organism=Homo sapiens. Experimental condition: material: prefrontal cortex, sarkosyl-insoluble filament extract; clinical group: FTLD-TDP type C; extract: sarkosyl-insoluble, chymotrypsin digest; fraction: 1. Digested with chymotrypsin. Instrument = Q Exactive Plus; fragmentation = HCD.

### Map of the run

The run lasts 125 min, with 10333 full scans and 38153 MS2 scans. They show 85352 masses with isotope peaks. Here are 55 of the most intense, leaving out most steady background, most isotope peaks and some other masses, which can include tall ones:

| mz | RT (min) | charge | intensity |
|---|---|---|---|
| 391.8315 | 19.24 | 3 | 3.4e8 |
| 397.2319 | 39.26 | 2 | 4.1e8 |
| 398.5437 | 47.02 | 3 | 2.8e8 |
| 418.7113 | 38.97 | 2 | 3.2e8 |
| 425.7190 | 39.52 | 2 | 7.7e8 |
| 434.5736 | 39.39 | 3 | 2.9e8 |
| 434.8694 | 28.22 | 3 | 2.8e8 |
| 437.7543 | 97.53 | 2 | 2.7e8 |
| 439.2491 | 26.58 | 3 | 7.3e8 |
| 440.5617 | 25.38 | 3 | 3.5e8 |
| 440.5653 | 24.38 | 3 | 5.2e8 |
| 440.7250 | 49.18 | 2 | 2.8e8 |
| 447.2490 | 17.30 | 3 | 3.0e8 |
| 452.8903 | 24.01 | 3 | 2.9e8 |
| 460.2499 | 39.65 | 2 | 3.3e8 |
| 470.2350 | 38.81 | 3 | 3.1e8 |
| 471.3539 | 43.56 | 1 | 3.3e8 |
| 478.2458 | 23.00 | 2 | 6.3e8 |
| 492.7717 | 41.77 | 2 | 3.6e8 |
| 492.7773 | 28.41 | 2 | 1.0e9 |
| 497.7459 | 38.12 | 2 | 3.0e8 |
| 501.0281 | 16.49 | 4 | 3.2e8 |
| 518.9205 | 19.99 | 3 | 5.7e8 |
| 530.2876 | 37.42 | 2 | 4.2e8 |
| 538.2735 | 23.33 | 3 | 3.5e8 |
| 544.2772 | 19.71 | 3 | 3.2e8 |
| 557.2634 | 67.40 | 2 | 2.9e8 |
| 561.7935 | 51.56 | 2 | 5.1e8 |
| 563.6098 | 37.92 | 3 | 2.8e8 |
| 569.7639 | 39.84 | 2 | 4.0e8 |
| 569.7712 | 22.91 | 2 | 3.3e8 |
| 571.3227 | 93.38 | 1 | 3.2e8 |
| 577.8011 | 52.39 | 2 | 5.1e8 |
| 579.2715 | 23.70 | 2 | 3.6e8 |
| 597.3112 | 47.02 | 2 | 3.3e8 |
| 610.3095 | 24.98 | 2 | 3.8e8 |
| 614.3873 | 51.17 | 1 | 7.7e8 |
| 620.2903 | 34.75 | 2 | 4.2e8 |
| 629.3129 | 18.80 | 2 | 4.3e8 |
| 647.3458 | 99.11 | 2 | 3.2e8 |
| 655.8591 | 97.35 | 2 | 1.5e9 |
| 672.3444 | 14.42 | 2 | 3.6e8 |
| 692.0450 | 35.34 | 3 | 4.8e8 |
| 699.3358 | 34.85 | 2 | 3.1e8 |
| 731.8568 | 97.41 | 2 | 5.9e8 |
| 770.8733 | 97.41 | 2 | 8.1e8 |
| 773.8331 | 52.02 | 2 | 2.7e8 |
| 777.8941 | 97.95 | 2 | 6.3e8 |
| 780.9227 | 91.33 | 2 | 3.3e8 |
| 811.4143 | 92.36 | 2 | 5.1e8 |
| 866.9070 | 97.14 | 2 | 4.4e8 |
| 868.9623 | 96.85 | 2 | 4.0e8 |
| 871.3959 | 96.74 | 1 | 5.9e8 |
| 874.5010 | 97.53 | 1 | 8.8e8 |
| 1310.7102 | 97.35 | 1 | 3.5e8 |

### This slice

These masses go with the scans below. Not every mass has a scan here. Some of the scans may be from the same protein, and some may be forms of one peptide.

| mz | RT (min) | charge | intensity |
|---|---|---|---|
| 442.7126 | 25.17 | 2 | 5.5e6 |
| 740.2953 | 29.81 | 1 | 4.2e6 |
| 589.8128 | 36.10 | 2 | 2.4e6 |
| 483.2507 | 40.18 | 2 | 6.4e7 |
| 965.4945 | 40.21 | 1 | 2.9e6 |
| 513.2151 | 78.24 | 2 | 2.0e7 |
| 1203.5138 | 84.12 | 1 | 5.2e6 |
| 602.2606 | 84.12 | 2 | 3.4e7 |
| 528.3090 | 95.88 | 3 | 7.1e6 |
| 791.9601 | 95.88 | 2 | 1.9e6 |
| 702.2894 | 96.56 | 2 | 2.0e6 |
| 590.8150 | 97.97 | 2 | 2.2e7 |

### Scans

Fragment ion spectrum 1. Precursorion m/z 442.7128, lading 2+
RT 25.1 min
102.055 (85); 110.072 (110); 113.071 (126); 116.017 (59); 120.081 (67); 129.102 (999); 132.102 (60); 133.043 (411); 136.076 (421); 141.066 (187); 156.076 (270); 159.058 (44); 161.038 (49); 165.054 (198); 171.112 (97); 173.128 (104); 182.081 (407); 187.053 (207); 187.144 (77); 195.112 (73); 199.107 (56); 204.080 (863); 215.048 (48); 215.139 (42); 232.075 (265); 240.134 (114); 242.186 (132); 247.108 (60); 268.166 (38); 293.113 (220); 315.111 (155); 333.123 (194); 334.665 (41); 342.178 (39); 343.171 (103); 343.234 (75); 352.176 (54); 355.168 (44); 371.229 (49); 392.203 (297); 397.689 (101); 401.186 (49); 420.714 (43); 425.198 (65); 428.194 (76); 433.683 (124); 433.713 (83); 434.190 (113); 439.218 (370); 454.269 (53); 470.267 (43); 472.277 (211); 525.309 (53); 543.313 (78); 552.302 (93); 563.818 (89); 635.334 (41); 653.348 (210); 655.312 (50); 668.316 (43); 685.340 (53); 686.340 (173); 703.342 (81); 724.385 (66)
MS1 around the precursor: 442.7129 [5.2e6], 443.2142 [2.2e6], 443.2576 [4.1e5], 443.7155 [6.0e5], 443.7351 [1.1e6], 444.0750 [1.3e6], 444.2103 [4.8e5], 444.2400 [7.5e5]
Best match: C(+57.02)ATLKEY
ID confidence: 99%
Next best: none in contention
From: Syntaxin-binding protein 1 (STXBP1, P61764)
Annotation:
102.055 (85) = Imm-E; 110.072 (110) = n/a; 113.071 (126) = n/a; 116.017 (59) = n/a; 120.081 (67) = n/a; 129.102 (999) = n/a; 132.102 (60) = n/a; 133.043 (411) = a1; 136.076 (421) = Imm-Y; 141.066 (187) = n/a; 156.076 (270) = n/a; 159.058 (44) = n/a; 161.038 (49) = n/a; 165.054 (198) = n/a; 171.112 (97) = n/a; 173.128 (104) = n/a; 182.081 (407) = y1; 187.053 (207) = n/a; 187.144 (77) = int(TL-CO); 195.112 (73) = n/a; 199.107 (56) = n/a; 204.080 (863) = a2; 215.048 (48) = n/a; 215.139 (42) = int(TL); 232.075 (265) = b2; 240.134 (114) = n/a; 242.186 (132) = int(LK); 247.108 (60) = n/a; 268.166 (38) = n/a; 293.113 (220) = y2-H2O; 315.111 (155) = b3-H2O; 333.123 (194) = b3; 334.665 (41) = n/a; 342.178 (39) = n/a; 343.171 (103) = b6-H2O²⁺; 343.234 (75) = int(TLK); 352.176 (54) = b6²⁺; 355.168 (44) = n/a; 371.229 (49) = int(LKE); 392.203 (297) = n/a; 397.689 (101) = n/a; 401.186 (49) = n/a; 420.714 (43) = n/a; 425.198 (65) = n/a; 428.194 (76) = b4-H2O; 433.683 (124) = n/a; 433.713 (83) = n/a; 434.190 (113) = n/a; 439.218 (370) = y3; 454.269 (53) = n/a; 470.267 (43) = n/a; 472.277 (211) = int(TLKE); 525.309 (53) = n/a; 543.313 (78) = n/a; 552.302 (93) = y4; 563.818 (89) = n/a; 635.334 (41) = y5-H2O; 653.348 (210) = y5; 655.312 (50) = n/a; 668.316 (43) = n/a; 685.340 (53) = n/a; 686.340 (173) = n/a; 703.342 (81) = b6; 724.385 (66) = y6

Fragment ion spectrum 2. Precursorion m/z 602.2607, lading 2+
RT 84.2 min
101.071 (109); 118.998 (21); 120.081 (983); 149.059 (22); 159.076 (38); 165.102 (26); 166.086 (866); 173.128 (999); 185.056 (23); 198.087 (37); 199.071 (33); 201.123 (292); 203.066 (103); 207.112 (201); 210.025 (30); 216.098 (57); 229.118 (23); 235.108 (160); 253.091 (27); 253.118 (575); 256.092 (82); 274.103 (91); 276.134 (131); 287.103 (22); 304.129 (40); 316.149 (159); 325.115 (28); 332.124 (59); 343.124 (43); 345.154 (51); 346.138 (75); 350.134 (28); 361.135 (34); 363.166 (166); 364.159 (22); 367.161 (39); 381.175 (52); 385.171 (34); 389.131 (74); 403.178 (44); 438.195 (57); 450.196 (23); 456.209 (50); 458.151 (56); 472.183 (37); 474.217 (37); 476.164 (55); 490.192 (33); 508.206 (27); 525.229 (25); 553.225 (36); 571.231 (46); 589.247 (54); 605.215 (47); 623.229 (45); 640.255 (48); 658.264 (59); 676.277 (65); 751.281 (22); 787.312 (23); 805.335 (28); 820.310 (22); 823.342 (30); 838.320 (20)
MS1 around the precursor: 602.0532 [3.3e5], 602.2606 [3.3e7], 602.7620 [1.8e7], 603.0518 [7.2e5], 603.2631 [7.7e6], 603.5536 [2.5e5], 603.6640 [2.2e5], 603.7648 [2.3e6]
Best match: SLDSADSFQSF
ID confidence: 99%
Next best: none in contention
From: Syntaxin-binding protein 1 (STXBP1, P61764)
Annotation:
101.071 (109) = Imm-Q; 118.998 (21) = n/a; 120.081 (983) = Imm-F; 149.059 (22) = n/a; 159.076 (38) = int(SA); 165.102 (26) = n/a; 166.086 (866) = y1; 173.128 (999) = a2; 185.056 (23) = int(DS-H2O); 198.087 (37) = int(QS-H2O); 199.071 (33) = n/a; 201.123 (292) = b2; 203.066 (103) = int(DS); 207.112 (201) = n/a; 210.025 (30) = n/a; 216.098 (57) = int(QS); 229.118 (23) = int(LD); 235.108 (160) = y2-H2O; 253.091 (27) = n/a; 253.118 (575) = y2; 256.092 (82) = int(DSA-H2O); 274.103 (91) = int(DSA); 276.134 (131) = int(FQ); 287.103 (22) = n/a; 304.129 (40) = n/a; 316.149 (159) = b3; 325.115 (28) = n/a; 332.124 (59) = int(DSF-H2O); 343.124 (43) = n/a; 345.154 (51) = n/a; 346.138 (75) = n/a; 350.134 (28) = int(DSF); 361.135 (34) = int(SADS); 363.166 (166) = y3-H2O; 364.159 (22) = n/a; 367.161 (39) = n/a; 381.175 (52) = y3; 385.171 (34) = b4-H2O; 389.131 (74) = int(DSAD); 403.178 (44) = b4; 438.195 (57) = n/a; 450.196 (23) = int(SFQS); 456.209 (50) = b5-H2O; 458.151 (56) = n/a; 472.183 (37) = n/a; 474.217 (37) = b5; 476.164 (55) = n/a; 490.192 (33) = n/a; 508.206 (27) = n/a; 525.229 (25) = n/a; 553.225 (36) = n/a; 571.231 (46) = b6-H2O; 589.247 (54) = b6; 605.215 (47) = n/a; 623.229 (45) = n/a; 640.255 (48) = n/a; 658.264 (59) = b7-H2O; 676.277 (65) = b7; 751.281 (22) = n/a; 787.312 (23) = n/a; 805.335 (28) = b8-H2O; 820.310 (22) = n/a; 823.342 (30) = b8; 838.320 (20) = n/a

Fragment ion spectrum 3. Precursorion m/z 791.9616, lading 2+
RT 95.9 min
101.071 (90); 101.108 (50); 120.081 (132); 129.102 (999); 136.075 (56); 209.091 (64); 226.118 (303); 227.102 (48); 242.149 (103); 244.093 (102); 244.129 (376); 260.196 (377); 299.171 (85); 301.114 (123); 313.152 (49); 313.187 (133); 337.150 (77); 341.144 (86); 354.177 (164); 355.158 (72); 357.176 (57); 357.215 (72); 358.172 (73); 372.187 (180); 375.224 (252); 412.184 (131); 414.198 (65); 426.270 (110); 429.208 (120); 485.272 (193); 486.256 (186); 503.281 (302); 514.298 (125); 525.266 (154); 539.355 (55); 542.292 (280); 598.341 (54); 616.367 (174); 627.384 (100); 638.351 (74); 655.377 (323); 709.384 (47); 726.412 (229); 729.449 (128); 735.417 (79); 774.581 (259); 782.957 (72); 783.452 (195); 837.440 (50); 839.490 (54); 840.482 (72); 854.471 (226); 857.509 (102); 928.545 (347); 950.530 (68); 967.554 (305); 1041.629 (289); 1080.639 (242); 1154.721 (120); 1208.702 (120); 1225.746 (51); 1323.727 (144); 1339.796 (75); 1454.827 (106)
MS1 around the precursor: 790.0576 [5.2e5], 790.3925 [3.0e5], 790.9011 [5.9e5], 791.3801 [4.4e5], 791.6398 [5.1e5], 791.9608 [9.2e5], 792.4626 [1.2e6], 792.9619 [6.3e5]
Best match: KDNALLAQLIQDKL
ID confidence: 99%
Next best: none in contention
From: Syntaxin-binding protein 1 (STXBP1, P61764)
Annotation:
101.071 (90) = Imm-Q; 101.108 (50) = a1; 120.081 (132) = n/a; 129.102 (999) = n/a; 136.075 (56) = n/a; 209.091 (64) = n/a; 226.118 (303) = b2-H2O; 227.102 (48) = b2-NH3; 242.149 (103) = int(QL); 244.093 (102) = int(QD); 244.129 (376) = b2; 260.196 (377) = y2; 299.171 (85) = int(NAL); 301.114 (123) = int(DNA); 313.152 (49) = n/a; 313.187 (133) = int(LAQ); 337.150 (77) = n/a; 341.144 (86) = b3-NH3; 354.177 (164) = n/a; 355.158 (72) = n/a; 357.176 (57) = int(IQD); 357.215 (72) = y3-H2O; 358.172 (73) = b3; 372.187 (180) = int(QDK); 375.224 (252) = y3; 412.184 (131) = b4-NH3; 414.198 (65) = int(DNAL); 426.270 (110) = int(LLAQ); 429.208 (120) = b4; 485.272 (193) = y4-H2O; 486.256 (186) = y4-NH3; 503.281 (302) = y4; 514.298 (125) = a5; 525.266 (154) = b5-NH3; 539.355 (55) = n/a; 542.292 (280) = b5; 598.341 (54) = n/a; 616.367 (174) = y5; 627.384 (100) = a6; 638.351 (74) = b6-NH3; 655.377 (323) = b6; 709.384 (47) = b7-NH3; 726.412 (229) = b7; 729.449 (128) = y6; 735.417 (79) = n/a; 774.581 (259) = n/a; 782.957 (72) = parent-H2O²⁺; 783.452 (195) = parent-NH3²⁺; 837.440 (50) = b8-NH3; 839.490 (54) = y7-H2O; 840.482 (72) = y7-NH3; 854.471 (226) = b8; 857.509 (102) = y7; 928.545 (347) = y8; 950.530 (68) = b9-NH3; 967.554 (305) = b9; 1041.629 (289) = y9; 1080.639 (242) = b10; 1154.721 (120) = y10; 1208.702 (120) = b11; 1225.746 (51) = y11; 1323.727 (144) = b12; 1339.796 (75) = y12; 1454.827 (106) = y13

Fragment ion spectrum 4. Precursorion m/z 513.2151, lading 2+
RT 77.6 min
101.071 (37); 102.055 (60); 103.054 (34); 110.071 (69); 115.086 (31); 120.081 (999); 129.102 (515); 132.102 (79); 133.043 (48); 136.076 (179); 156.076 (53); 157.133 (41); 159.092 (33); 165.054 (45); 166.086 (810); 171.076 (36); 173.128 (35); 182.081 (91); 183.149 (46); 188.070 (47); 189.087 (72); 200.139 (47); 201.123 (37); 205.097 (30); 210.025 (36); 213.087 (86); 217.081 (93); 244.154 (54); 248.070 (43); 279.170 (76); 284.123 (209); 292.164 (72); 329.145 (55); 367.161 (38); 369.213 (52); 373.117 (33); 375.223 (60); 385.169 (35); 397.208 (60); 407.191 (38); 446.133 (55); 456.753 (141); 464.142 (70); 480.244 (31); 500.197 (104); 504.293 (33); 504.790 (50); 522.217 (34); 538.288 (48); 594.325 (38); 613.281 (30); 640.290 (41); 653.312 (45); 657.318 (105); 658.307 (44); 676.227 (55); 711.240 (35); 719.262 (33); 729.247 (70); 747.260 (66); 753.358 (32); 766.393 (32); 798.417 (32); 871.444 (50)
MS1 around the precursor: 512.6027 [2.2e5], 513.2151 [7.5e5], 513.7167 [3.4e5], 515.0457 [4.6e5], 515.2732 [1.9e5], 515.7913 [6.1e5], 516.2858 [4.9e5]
Best match: TDSC(+57.02)PDALF
ID confidence: 99%
Next best: none in contention
From: Syntaxin-binding protein 1 (STXBP1, P61764)
Annotation:
101.071 (37) = n/a; 102.055 (60) = n/a; 103.054 (34) = n/a; 110.071 (69) = n/a; 115.086 (31) = n/a; 120.081 (999) = Imm-F; 129.102 (515) = n/a; 132.102 (79) = n/a; 133.043 (48) = Imm-C(cam); 136.076 (179) = n/a; 156.076 (53) = n/a; 157.133 (41) = n/a; 159.092 (33) = n/a; 165.054 (45) = n/a; 166.086 (810) = y1; 171.076 (36) = n/a; 173.128 (35) = n/a; 182.081 (91) = n/a; 183.149 (46) = n/a; 188.070 (47) = n/a; 189.087 (72) = a2; 200.139 (47) = n/a; 201.123 (37) = n/a; 205.097 (30) = n/a; 210.025 (36) = n/a; 213.087 (86) = int(PD); 217.081 (93) = b2; 244.154 (54) = n/a; 248.070 (43) = int(SC(+57.02)); 279.170 (76) = y2; 284.123 (209) = int(PDA); 292.164 (72) = n/a; 329.145 (55) = n/a; 367.161 (38) = n/a; 369.213 (52) = n/a; 373.117 (33) = int(C(+57.02)PD); 375.223 (60) = n/a; 385.169 (35) = n/a; 397.208 (60) = int(PDAL); 407.191 (38) = n/a; 446.133 (55) = b4-H2O; 456.753 (141) = n/a; 464.142 (70) = b4; 480.244 (31) = n/a; 500.197 (104) = n/a; 504.293 (33) = n/a; 504.790 (50) = n/a; 522.217 (34) = n/a; 538.288 (48) = n/a; 594.325 (38) = n/a; 613.281 (30) = n/a; 640.290 (41) = n/a; 653.312 (45) = n/a; 657.318 (105) = n/a; 658.307 (44) = n/a; 676.227 (55) = b6; 711.240 (35) = n/a; 719.262 (33) = a7; 729.247 (70) = b7-H2O; 747.260 (66) = b7; 753.358 (32) = n/a; 766.393 (32) = n/a; 798.417 (32) = n/a; 871.444 (50) = n/a

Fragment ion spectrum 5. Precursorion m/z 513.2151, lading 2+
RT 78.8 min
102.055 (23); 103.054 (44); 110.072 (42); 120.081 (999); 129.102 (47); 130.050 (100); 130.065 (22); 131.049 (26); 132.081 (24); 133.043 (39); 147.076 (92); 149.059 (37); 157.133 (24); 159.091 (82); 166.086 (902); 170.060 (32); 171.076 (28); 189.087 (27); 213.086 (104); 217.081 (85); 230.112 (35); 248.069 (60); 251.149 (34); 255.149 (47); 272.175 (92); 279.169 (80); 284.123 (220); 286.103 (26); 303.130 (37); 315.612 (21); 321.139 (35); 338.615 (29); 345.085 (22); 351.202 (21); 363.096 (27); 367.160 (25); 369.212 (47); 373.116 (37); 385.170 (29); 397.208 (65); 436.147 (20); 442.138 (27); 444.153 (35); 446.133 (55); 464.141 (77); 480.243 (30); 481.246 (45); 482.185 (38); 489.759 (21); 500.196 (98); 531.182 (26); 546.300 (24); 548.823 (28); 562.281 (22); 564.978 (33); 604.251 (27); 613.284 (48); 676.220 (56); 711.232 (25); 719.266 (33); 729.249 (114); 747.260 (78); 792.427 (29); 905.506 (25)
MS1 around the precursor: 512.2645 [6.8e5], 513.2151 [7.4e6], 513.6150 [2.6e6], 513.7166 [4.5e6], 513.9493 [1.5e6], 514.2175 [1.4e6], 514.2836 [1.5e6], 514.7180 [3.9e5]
The same precursor as scan 4. Recurring here: scan 4's b2, b4, b6, b7, y1 and y2.
Best match: TDSC(+57.02)PDALF
ID confidence: 99%
Next best: none in contention
From: Syntaxin-binding protein 1 (STXBP1, P61764)
Annotation:
102.055 (23) = n/a; 103.054 (44) = n/a; 110.072 (42) = n/a; 120.081 (999) = Imm-F; 129.102 (47) = n/a; 130.050 (100) = n/a; 130.065 (22) = n/a; 131.049 (26) = n/a; 132.081 (24) = n/a; 133.043 (39) = Imm-C(cam); 147.076 (92) = n/a; 149.059 (37) = n/a; 157.133 (24) = n/a; 159.091 (82) = n/a; 166.086 (902) = y1; 170.060 (32) = n/a; 171.076 (28) = n/a; 189.087 (27) = a2; 213.086 (104) = int(PD); 217.081 (85) = b2; 230.112 (35) = n/a; 248.069 (60) = int(SC(+57.02)); 251.149 (34) = n/a; 255.149 (47) = n/a; 272.175 (92) = n/a; 279.169 (80) = y2; 284.123 (220) = int(PDA); 286.103 (26) = b3-H2O; 303.130 (37) = n/a; 315.612 (21) = n/a; 321.139 (35) = n/a; 338.615 (29) = n/a; 345.085 (22) = int(DSC(+57.02)-H2O); 351.202 (21) = n/a; 363.096 (27) = int(DSC(+57.02)); 367.160 (25) = n/a; 369.212 (47) = n/a; 373.116 (37) = int(C(+57.02)PD); 385.170 (29) = n/a; 397.208 (65) = int(PDAL); 436.147 (20) = a4; 442.138 (27) = n/a; 444.153 (35) = int(C(+57.02)PDA); 446.133 (55) = b4-H2O; 464.141 (77) = b4; 480.243 (30) = n/a; 481.246 (45) = n/a; 482.185 (38) = n/a; 489.759 (21) = n/a; 500.196 (98) = n/a; 531.182 (26) = n/a; 546.300 (24) = n/a; 548.823 (28) = n/a; 562.281 (22) = y5; 564.978 (33) = n/a; 604.251 (27) = n/a; 613.284 (48) = n/a; 676.220 (56) = b6; 711.232 (25) = n/a; 719.266 (33) = a7; 729.249 (114) = b7-H2O; 747.260 (78) = b7; 792.427 (29) = n/a; 905.506 (25) = n/a

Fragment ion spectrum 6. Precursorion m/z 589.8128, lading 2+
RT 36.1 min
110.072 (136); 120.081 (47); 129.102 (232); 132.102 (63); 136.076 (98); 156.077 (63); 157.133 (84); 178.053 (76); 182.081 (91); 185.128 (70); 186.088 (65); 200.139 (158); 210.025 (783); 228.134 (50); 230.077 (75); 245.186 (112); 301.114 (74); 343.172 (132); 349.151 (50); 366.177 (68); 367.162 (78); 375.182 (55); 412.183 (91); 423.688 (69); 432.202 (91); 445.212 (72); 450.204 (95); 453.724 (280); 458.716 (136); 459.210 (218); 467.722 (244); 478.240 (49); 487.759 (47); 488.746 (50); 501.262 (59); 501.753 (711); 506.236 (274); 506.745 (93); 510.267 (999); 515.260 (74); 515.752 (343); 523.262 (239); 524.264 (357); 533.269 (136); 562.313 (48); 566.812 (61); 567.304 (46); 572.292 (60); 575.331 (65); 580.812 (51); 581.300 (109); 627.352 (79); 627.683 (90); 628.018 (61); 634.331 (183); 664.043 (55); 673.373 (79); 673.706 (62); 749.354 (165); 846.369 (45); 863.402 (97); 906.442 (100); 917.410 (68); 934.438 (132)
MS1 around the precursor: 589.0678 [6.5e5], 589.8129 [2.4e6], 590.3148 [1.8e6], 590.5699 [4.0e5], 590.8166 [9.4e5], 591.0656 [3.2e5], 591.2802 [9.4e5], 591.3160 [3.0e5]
Best match: RGEYKDNALL
ID confidence: 99%
Next best: none in contention
From: Syntaxin-binding protein 1 (STXBP1, P61764)
Annotation:
110.072 (136) = n/a; 120.081 (47) = n/a; 129.102 (232) = n/a; 132.102 (63) = y1; 136.076 (98) = Imm-Y; 156.077 (63) = n/a; 157.133 (84) = n/a; 178.053 (76) = n/a; 182.081 (91) = n/a; 185.128 (70) = n/a; 186.088 (65) = n/a; 200.139 (158) = n/a; 210.025 (783) = n/a; 228.134 (50) = n/a; 230.077 (75) = n/a; 245.186 (112) = y2; 301.114 (74) = int(DNA); 343.172 (132) = b3; 349.151 (50) = n/a; 366.177 (68) = b6-H2O²⁺; 367.162 (78) = n/a; 375.182 (55) = b6²⁺; 412.183 (91) = n/a; 423.688 (69) = b7-NH3²⁺; 432.202 (91) = b7²⁺; 445.212 (72) = n/a; 450.204 (95) = n/a; 453.724 (280) = n/a; 458.716 (136) = b8-H2O²⁺; 459.210 (218) = b8-NH3²⁺; 467.722 (244) = b8²⁺; 478.240 (49) = a4; 487.759 (47) = n/a; 488.746 (50) = n/a; 501.262 (59) = n/a; 501.753 (711) = n/a; 506.236 (274) = b4; 506.745 (93) = n/a; 510.267 (999) = n/a; 515.260 (74) = b9-H2O²⁺; 515.752 (343) = b9-NH3²⁺; 523.262 (239) = n/a; 524.264 (357) = b9²⁺; 533.269 (136) = n/a; 562.313 (48) = n/a; 566.812 (61) = n/a; 567.304 (46) = n/a; 572.292 (60) = n/a; 575.331 (65) = n/a; 580.812 (51) = parent-H2O²⁺; 581.300 (109) = parent-NH3²⁺; 627.352 (79) = n/a; 627.683 (90) = n/a; 628.018 (61) = n/a; 634.331 (183) = b5; 664.043 (55) = n/a; 673.373 (79) = n/a; 673.706 (62) = n/a; 749.354 (165) = b6; 846.369 (45) = b7-NH3; 863.402 (97) = b7; 906.442 (100) = a8; 917.410 (68) = b8-NH3; 934.438 (132) = b8

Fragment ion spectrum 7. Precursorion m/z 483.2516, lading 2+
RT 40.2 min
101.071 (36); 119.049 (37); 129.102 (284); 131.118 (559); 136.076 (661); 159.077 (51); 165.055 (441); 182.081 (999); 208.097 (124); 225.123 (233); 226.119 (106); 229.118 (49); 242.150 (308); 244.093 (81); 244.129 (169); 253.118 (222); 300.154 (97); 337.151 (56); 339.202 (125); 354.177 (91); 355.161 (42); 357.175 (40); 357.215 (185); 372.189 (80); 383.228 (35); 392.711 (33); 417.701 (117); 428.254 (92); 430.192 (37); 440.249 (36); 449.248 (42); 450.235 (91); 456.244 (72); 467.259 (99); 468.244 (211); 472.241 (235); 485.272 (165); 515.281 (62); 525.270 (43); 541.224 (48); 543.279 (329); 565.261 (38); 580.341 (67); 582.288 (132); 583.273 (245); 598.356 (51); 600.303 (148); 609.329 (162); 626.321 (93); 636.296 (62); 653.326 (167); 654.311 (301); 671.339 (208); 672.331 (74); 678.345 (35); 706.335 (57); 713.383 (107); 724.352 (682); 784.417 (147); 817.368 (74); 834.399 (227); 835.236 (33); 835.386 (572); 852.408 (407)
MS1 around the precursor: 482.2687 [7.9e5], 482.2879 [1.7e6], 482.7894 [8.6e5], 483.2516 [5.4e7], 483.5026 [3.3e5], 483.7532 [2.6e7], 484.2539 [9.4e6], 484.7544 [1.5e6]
Best match: IQDKLDAY
ID confidence: 99%
Next best: none in contention
From: Syntaxin-binding protein 1 (STXBP1, P61764)
Annotation:
101.071 (36) = Imm-Q; 119.049 (37) = n/a; 129.102 (284) = n/a; 131.118 (559) = n/a; 136.076 (661) = Imm-Y; 159.077 (51) = n/a; 165.055 (441) = n/a; 182.081 (999) = y1; 208.097 (124) = n/a; 225.123 (233) = b2-NH3; 226.119 (106) = n/a; 229.118 (49) = int(LD); 242.150 (308) = b2; 244.093 (81) = int(QD); 244.129 (169) = int(DK); 253.118 (222) = y2; 300.154 (97) = int(LDA); 337.151 (56) = n/a; 339.202 (125) = n/a; 354.177 (91) = n/a; 355.161 (42) = n/a; 357.175 (40) = b3; 357.215 (185) = int(DKL); 372.189 (80) = int(QDK); 383.228 (35) = n/a; 392.711 (33) = b7²⁺; 417.701 (117) = y7-H2O²⁺; 428.254 (92) = n/a; 430.192 (37) = n/a; 440.249 (36) = n/a; 449.248 (42) = n/a; 450.235 (91) = n/a; 456.244 (72) = n/a; 467.259 (99) = b4-H2O; 468.244 (211) = b4-NH3; 472.241 (235) = int(DKLD); 485.272 (165) = b4; 515.281 (62) = n/a; 525.270 (43) = n/a; 541.224 (48) = n/a; 543.279 (329) = n/a; 565.261 (38) = n/a; 580.341 (67) = b5-H2O; 582.288 (132) = n/a; 583.273 (245) = n/a; 598.356 (51) = b5; 600.303 (148) = n/a; 609.329 (162) = y5; 626.321 (93) = n/a; 636.296 (62) = n/a; 653.326 (167) = n/a; 654.311 (301) = n/a; 671.339 (208) = n/a; 672.331 (74) = n/a; 678.345 (35) = n/a; 706.335 (57) = y6-H2O; 713.383 (107) = b6; 724.352 (682) = y6; 784.417 (147) = b7; 817.368 (74) = n/a; 834.399 (227) = y7-H2O; 835.236 (33) = n/a; 835.386 (572) = y7-NH3; 852.408 (407) = y7

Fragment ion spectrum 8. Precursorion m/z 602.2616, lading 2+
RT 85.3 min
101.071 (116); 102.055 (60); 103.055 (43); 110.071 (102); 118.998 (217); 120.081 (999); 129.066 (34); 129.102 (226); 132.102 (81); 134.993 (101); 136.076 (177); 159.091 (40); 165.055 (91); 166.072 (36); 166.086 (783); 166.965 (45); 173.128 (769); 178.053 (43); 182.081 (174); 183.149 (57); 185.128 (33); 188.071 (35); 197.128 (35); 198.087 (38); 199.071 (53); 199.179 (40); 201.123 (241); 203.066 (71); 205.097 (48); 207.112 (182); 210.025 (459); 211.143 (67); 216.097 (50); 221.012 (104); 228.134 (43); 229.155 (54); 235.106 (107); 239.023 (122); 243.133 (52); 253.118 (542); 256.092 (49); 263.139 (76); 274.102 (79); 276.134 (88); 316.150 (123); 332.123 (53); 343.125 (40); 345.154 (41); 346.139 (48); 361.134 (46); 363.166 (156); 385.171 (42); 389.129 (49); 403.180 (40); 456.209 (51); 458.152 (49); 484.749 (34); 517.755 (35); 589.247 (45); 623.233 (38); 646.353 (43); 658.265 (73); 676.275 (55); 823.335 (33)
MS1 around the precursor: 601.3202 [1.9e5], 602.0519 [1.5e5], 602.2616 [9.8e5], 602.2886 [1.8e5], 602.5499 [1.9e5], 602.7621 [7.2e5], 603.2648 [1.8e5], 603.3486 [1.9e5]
Same precursor as scan 2. Shared peaks include scan 2's b2, b3, b4, b6, b7, y1 and y2.
Best match: SLDSADSFQSF
ID confidence: 99%
Next best: none in contention
From: Syntaxin-binding protein 1 (STXBP1, P61764)
Annotation:
101.071 (116) = Imm-Q; 102.055 (60) = n/a; 103.055 (43) = n/a; 110.071 (102) = n/a; 118.998 (217) = n/a; 120.081 (999) = Imm-F; 129.066 (34) = n/a; 129.102 (226) = n/a; 132.102 (81) = n/a; 134.993 (101) = n/a; 136.076 (177) = n/a; 159.091 (40) = n/a; 165.055 (91) = n/a; 166.072 (36) = n/a; 166.086 (783) = y1; 166.965 (45) = n/a; 173.128 (769) = a2; 178.053 (43) = n/a; 182.081 (174) = n/a; 183.149 (57) = n/a; 185.128 (33) = n/a; 188.071 (35) = n/a; 197.128 (35) = n/a; 198.087 (38) = int(QS-H2O); 199.071 (53) = n/a; 199.179 (40) = n/a; 201.123 (241) = b2; 203.066 (71) = int(DS); 205.097 (48) = n/a; 207.112 (182) = n/a; 210.025 (459) = n/a; 211.143 (67) = n/a; 216.097 (50) = int(QS); 221.012 (104) = n/a; 228.134 (43) = n/a; 229.155 (54) = n/a; 235.106 (107) = y2-H2O; 239.023 (122) = n/a; 243.133 (52) = n/a; 253.118 (542) = y2; 256.092 (49) = int(DSA-H2O); 263.139 (76) = n/a; 274.102 (79) = int(DSA); 276.134 (88) = int(FQ); 316.150 (123) = b3; 332.123 (53) = n/a; 343.125 (40) = n/a; 345.154 (41) = n/a; 346.139 (48) = n/a; 361.134 (46) = int(SADS); 363.166 (156) = y3-H2O; 385.171 (42) = b4-H2O; 389.129 (49) = int(DSAD); 403.180 (40) = b4; 456.209 (51) = b5-H2O; 458.152 (49) = n/a; 484.749 (34) = n/a; 517.755 (35) = n/a; 589.247 (45) = b6; 623.233 (38) = n/a; 646.353 (43) = n/a; 658.265 (73) = b7-H2O; 676.275 (55) = b7; 823.335 (33) = n/a

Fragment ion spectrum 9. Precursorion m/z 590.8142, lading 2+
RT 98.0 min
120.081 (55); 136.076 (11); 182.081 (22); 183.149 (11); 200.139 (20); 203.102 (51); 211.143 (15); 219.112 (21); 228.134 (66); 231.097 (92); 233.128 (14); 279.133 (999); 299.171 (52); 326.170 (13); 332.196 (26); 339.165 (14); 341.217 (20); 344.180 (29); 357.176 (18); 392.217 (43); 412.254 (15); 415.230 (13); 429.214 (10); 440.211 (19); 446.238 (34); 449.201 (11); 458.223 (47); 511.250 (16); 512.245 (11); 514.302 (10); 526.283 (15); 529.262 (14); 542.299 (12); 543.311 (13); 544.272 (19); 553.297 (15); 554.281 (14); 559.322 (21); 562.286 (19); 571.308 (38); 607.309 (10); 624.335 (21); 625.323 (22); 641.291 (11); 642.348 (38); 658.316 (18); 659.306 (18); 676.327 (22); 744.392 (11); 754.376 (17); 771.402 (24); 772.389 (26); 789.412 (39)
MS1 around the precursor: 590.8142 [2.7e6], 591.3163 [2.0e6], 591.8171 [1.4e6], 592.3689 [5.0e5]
Best match: TEINIAFLPY
ID confidence: 99%
Next best: none in contention
From: Syntaxin-binding protein 1 (STXBP1, P61764)
Annotation:
120.081 (55) = Imm-F; 136.076 (11) = Imm-Y; 182.081 (22) = y1; 183.149 (11) = int(LP-CO); 200.139 (20) = int(IN-CO); 203.102 (51) = a2; 211.143 (15) = int(LP); 219.112 (21) = int(AF); 228.134 (66) = int(IN); 231.097 (92) = b2; 233.128 (14) = n/a; 279.133 (999) = y2; 299.171 (52) = int(NIA); 326.170 (13) = b3-H2O; 332.196 (26) = int(IAF); 339.165 (14) = int(EIN-H2O); 341.217 (20) = int(INI); 344.180 (29) = b3; 357.176 (18) = int(EIN); 392.217 (43) = y3; 412.254 (15) = int(INIA); 415.230 (13) = n/a; 429.214 (10) = n/a; 440.211 (19) = b4-H2O; 446.238 (34) = int(NIAF); 449.201 (11) = n/a; 458.223 (47) = b4; 511.250 (16) = n/a; 512.245 (11) = n/a; 514.302 (10) = n/a; 526.283 (15) = n/a; 529.262 (14) = n/a; 542.299 (12) = n/a; 543.311 (13) = a5; 544.272 (19) = n/a; 553.297 (15) = b5-H2O; 554.281 (14) = b5-NH3; 559.322 (21) = n/a; 562.286 (19) = n/a; 571.308 (38) = b5; 607.309 (10) = n/a; 624.335 (21) = b6-H2O; 625.323 (22) = b6-NH3; 641.291 (11) = n/a; 642.348 (38) = b6; 658.316 (18) = n/a; 659.306 (18) = n/a; 676.327 (22) = n/a; 744.392 (11) = n/a; 754.376 (17) = n/a; 771.402 (24) = b7-H2O; 772.389 (26) = b7-NH3; 789.412 (39) = b7

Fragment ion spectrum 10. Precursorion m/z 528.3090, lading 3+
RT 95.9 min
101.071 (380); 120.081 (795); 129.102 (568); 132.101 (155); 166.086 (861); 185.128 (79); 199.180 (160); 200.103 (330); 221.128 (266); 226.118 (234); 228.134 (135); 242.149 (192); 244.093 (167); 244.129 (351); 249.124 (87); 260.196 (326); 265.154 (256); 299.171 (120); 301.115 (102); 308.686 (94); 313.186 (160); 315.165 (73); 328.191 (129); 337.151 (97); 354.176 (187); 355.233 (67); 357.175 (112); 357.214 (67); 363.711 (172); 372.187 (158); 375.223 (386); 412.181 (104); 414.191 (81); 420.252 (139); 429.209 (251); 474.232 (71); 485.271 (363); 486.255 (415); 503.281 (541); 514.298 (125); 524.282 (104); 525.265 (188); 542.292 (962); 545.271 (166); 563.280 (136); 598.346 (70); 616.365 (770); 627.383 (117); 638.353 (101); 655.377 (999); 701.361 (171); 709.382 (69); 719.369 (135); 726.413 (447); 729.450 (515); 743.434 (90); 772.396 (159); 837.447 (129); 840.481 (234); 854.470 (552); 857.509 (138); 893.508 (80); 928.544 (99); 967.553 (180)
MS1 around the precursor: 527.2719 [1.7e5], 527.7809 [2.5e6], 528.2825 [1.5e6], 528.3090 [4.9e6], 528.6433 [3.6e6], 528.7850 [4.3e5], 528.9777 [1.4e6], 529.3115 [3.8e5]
Same neutral mass as scan 3, at another charge and at about the same time. The peaks in common include that scan's b9, y2, y3, y4, y5, y6, y7 and y8.
Best match: KDNALLAQLIQDKL
ID confidence: 99%
Next best: none in contention
From: Syntaxin-binding protein 1 (STXBP1, P61764)
Annotation:
101.071 (380) = Imm-Q; 120.081 (795) = n/a; 129.102 (568) = n/a; 132.101 (155) = y1; 166.086 (861) = n/a; 185.128 (79) = int(AL); 199.180 (160) = n/a; 200.103 (330) = int(AQ); 221.128 (266) = n/a; 226.118 (234) = b2-H2O; 228.134 (135) = n/a; 242.149 (192) = int(QL); 244.093 (167) = int(QD); 244.129 (351) = b2; 249.124 (87) = n/a; 260.196 (326) = y2; 265.154 (256) = n/a; 299.171 (120) = int(NAL); 301.115 (102) = int(DNA); 308.686 (94) = y5²⁺; 313.186 (160) = int(LAQ); 315.165 (73) = n/a; 328.191 (129) = b6²⁺; 337.151 (97) = n/a; 354.176 (187) = n/a; 355.233 (67) = int(QLI); 357.175 (112) = int(IQD); 357.214 (67) = y3-H2O; 363.711 (172) = b7²⁺; 372.187 (158) = int(QDK); 375.223 (386) = y3; 412.181 (104) = b4-NH3; 414.191 (81) = n/a; 420.252 (139) = y7-H2O²⁺; 429.209 (251) = b4; 474.232 (71) = n/a; 485.271 (363) = y4-H2O; 486.255 (415) = y4-NH3; 503.281 (541) = y4; 514.298 (125) = a5; 524.282 (104) = b5-H2O; 525.265 (188) = b5-NH3; 542.292 (962) = b5; 545.271 (166) = n/a; 563.280 (136) = n/a; 598.346 (70) = n/a; 616.365 (770) = y5; 627.383 (117) = a6; 638.353 (101) = b6-NH3; 655.377 (999) = b6; 701.361 (171) = n/a; 709.382 (69) = b7-NH3; 719.369 (135) = n/a; 726.413 (447) = b7; 729.450 (515) = y6; 743.434 (90) = n/a; 772.396 (159) = n/a; 837.447 (129) = b8-NH3; 840.481 (234) = y7-NH3; 854.470 (552) = b8; 857.509 (138) = y7; 893.508 (80) = n/a; 928.544 (99) = y8; 967.553 (180) = b9

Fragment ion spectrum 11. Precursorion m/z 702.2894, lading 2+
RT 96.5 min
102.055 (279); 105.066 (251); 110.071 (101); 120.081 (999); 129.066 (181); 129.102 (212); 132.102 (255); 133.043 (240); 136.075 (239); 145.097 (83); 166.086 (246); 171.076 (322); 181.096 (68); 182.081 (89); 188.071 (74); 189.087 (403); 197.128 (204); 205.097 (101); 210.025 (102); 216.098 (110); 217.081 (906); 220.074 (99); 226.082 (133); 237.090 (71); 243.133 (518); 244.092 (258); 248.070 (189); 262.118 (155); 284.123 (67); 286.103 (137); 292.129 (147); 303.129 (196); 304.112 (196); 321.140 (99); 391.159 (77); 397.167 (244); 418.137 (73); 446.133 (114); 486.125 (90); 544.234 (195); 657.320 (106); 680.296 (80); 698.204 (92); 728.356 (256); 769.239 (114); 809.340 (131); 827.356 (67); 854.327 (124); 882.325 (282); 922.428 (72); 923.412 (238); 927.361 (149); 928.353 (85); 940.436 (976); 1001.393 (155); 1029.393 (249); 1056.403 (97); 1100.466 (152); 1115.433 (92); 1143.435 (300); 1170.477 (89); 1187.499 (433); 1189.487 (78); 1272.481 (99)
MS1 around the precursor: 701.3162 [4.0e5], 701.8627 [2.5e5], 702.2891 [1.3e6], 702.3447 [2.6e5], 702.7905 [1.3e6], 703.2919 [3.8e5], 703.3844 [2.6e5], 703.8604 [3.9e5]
Best match: TDSC(+57.02)PDALFNEL with a sodium ion in place of a proton (+21.982 Da) (unlocalised)
ID confidence: 90%
Next best: none in contention
From: Syntaxin-binding protein 1 (STXBP1, P61764)
Annotation:
102.055 (279) = Imm-E; 105.066 (251) = n/a; 110.071 (101) = n/a; 120.081 (999) = Imm-F; 129.066 (181) = n/a; 129.102 (212) = n/a; 132.102 (255) = y1; 133.043 (240) = Imm-C(cam); 136.075 (239) = n/a; 145.097 (83) = n/a; 166.086 (246) = n/a; 171.076 (322) = n/a; 181.096 (68) = n/a; 182.081 (89) = n/a; 188.071 (74) = n/a; 189.087 (403) = a2; 197.128 (204) = n/a; 205.097 (101) = n/a; 210.025 (102) = n/a; 216.098 (110) = int(NE-CO); 217.081 (906) = b2; 220.074 (99) = int(SC(+57.02)-CO); 226.082 (133) = int(NE-H2O); 237.090 (71) = n/a; 243.133 (518) = y2-H2O; 244.092 (258) = int(NE); 248.070 (189) = int(SC(+57.02)); 262.118 (155) = int(FN); 284.123 (67) = n/a; 286.103 (137) = b3-H2O; 292.129 (147) = n/a; 303.129 (196) = n/a; 304.112 (196) = b3; 321.140 (99) = n/a; 391.159 (77) = int(FNE); 397.167 (244) = n/a; 418.137 (73) = n/a; 446.133 (114) = b4-H2O; 486.125 (90) = n/a; 544.234 (195) = n/a; 657.320 (106) = n/a; 680.296 (80) = int(PD(+21.98)ALFN); 698.204 (92) = b6; 728.356 (256) = n/a; 769.239 (114) = b7; 809.340 (131) = n/a; 827.356 (67) = n/a; 854.327 (124) = a8; 882.325 (282) = b8; 922.428 (72) = y8-H2O; 923.412 (238) = y8-NH3; 927.361 (149) = n/a; 928.353 (85) = n/a; 940.436 (976) = y8; 1001.393 (155) = a9; 1029.393 (249) = b9; 1056.403 (97) = n/a; 1100.466 (152) = y9; 1115.433 (92) = n/a; 1143.435 (300) = b10; 1170.477 (89) = y10-NH3; 1187.499 (433) = y10; 1189.487 (78) = n/a; 1272.481 (99) = b11

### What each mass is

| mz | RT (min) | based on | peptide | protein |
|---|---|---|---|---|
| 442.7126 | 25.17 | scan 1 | C(+57.02)ATLKEY | STXBP1 |
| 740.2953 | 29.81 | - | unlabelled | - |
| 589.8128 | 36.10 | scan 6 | RGEYKDNALL | STXBP1 |
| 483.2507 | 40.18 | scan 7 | IQDKLDAY | STXBP1 |
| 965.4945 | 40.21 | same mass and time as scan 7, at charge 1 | IQDKLDAY | STXBP1 |
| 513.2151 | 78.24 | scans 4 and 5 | TDSC(+57.02)PDALF | STXBP1 |
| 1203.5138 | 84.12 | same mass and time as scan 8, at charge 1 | SLDSADSFQSF | STXBP1 |
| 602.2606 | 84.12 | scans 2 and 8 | SLDSADSFQSF | STXBP1 |
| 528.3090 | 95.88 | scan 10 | KDNALLAQLIQDKL | STXBP1 |
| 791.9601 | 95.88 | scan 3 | KDNALLAQLIQDKL | STXBP1 |
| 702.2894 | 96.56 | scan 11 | TDSC(+57.02)PDALFNEL plus a sodium ion in place of a proton (+21.982 Da), site not determined | STXBP1 |
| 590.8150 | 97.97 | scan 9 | TEINIAFLPY | STXBP1 |

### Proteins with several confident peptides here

- Scans 1, 2, 3, 4, 5, 6, 7, 8, 9, 10 and 11: 8 peptides of Syntaxin-binding protein 1 (STXBP1, P61764). These scans cover residues 107-118, 131-140, 146-156, 180-186 and 192-212 of its 594 residues.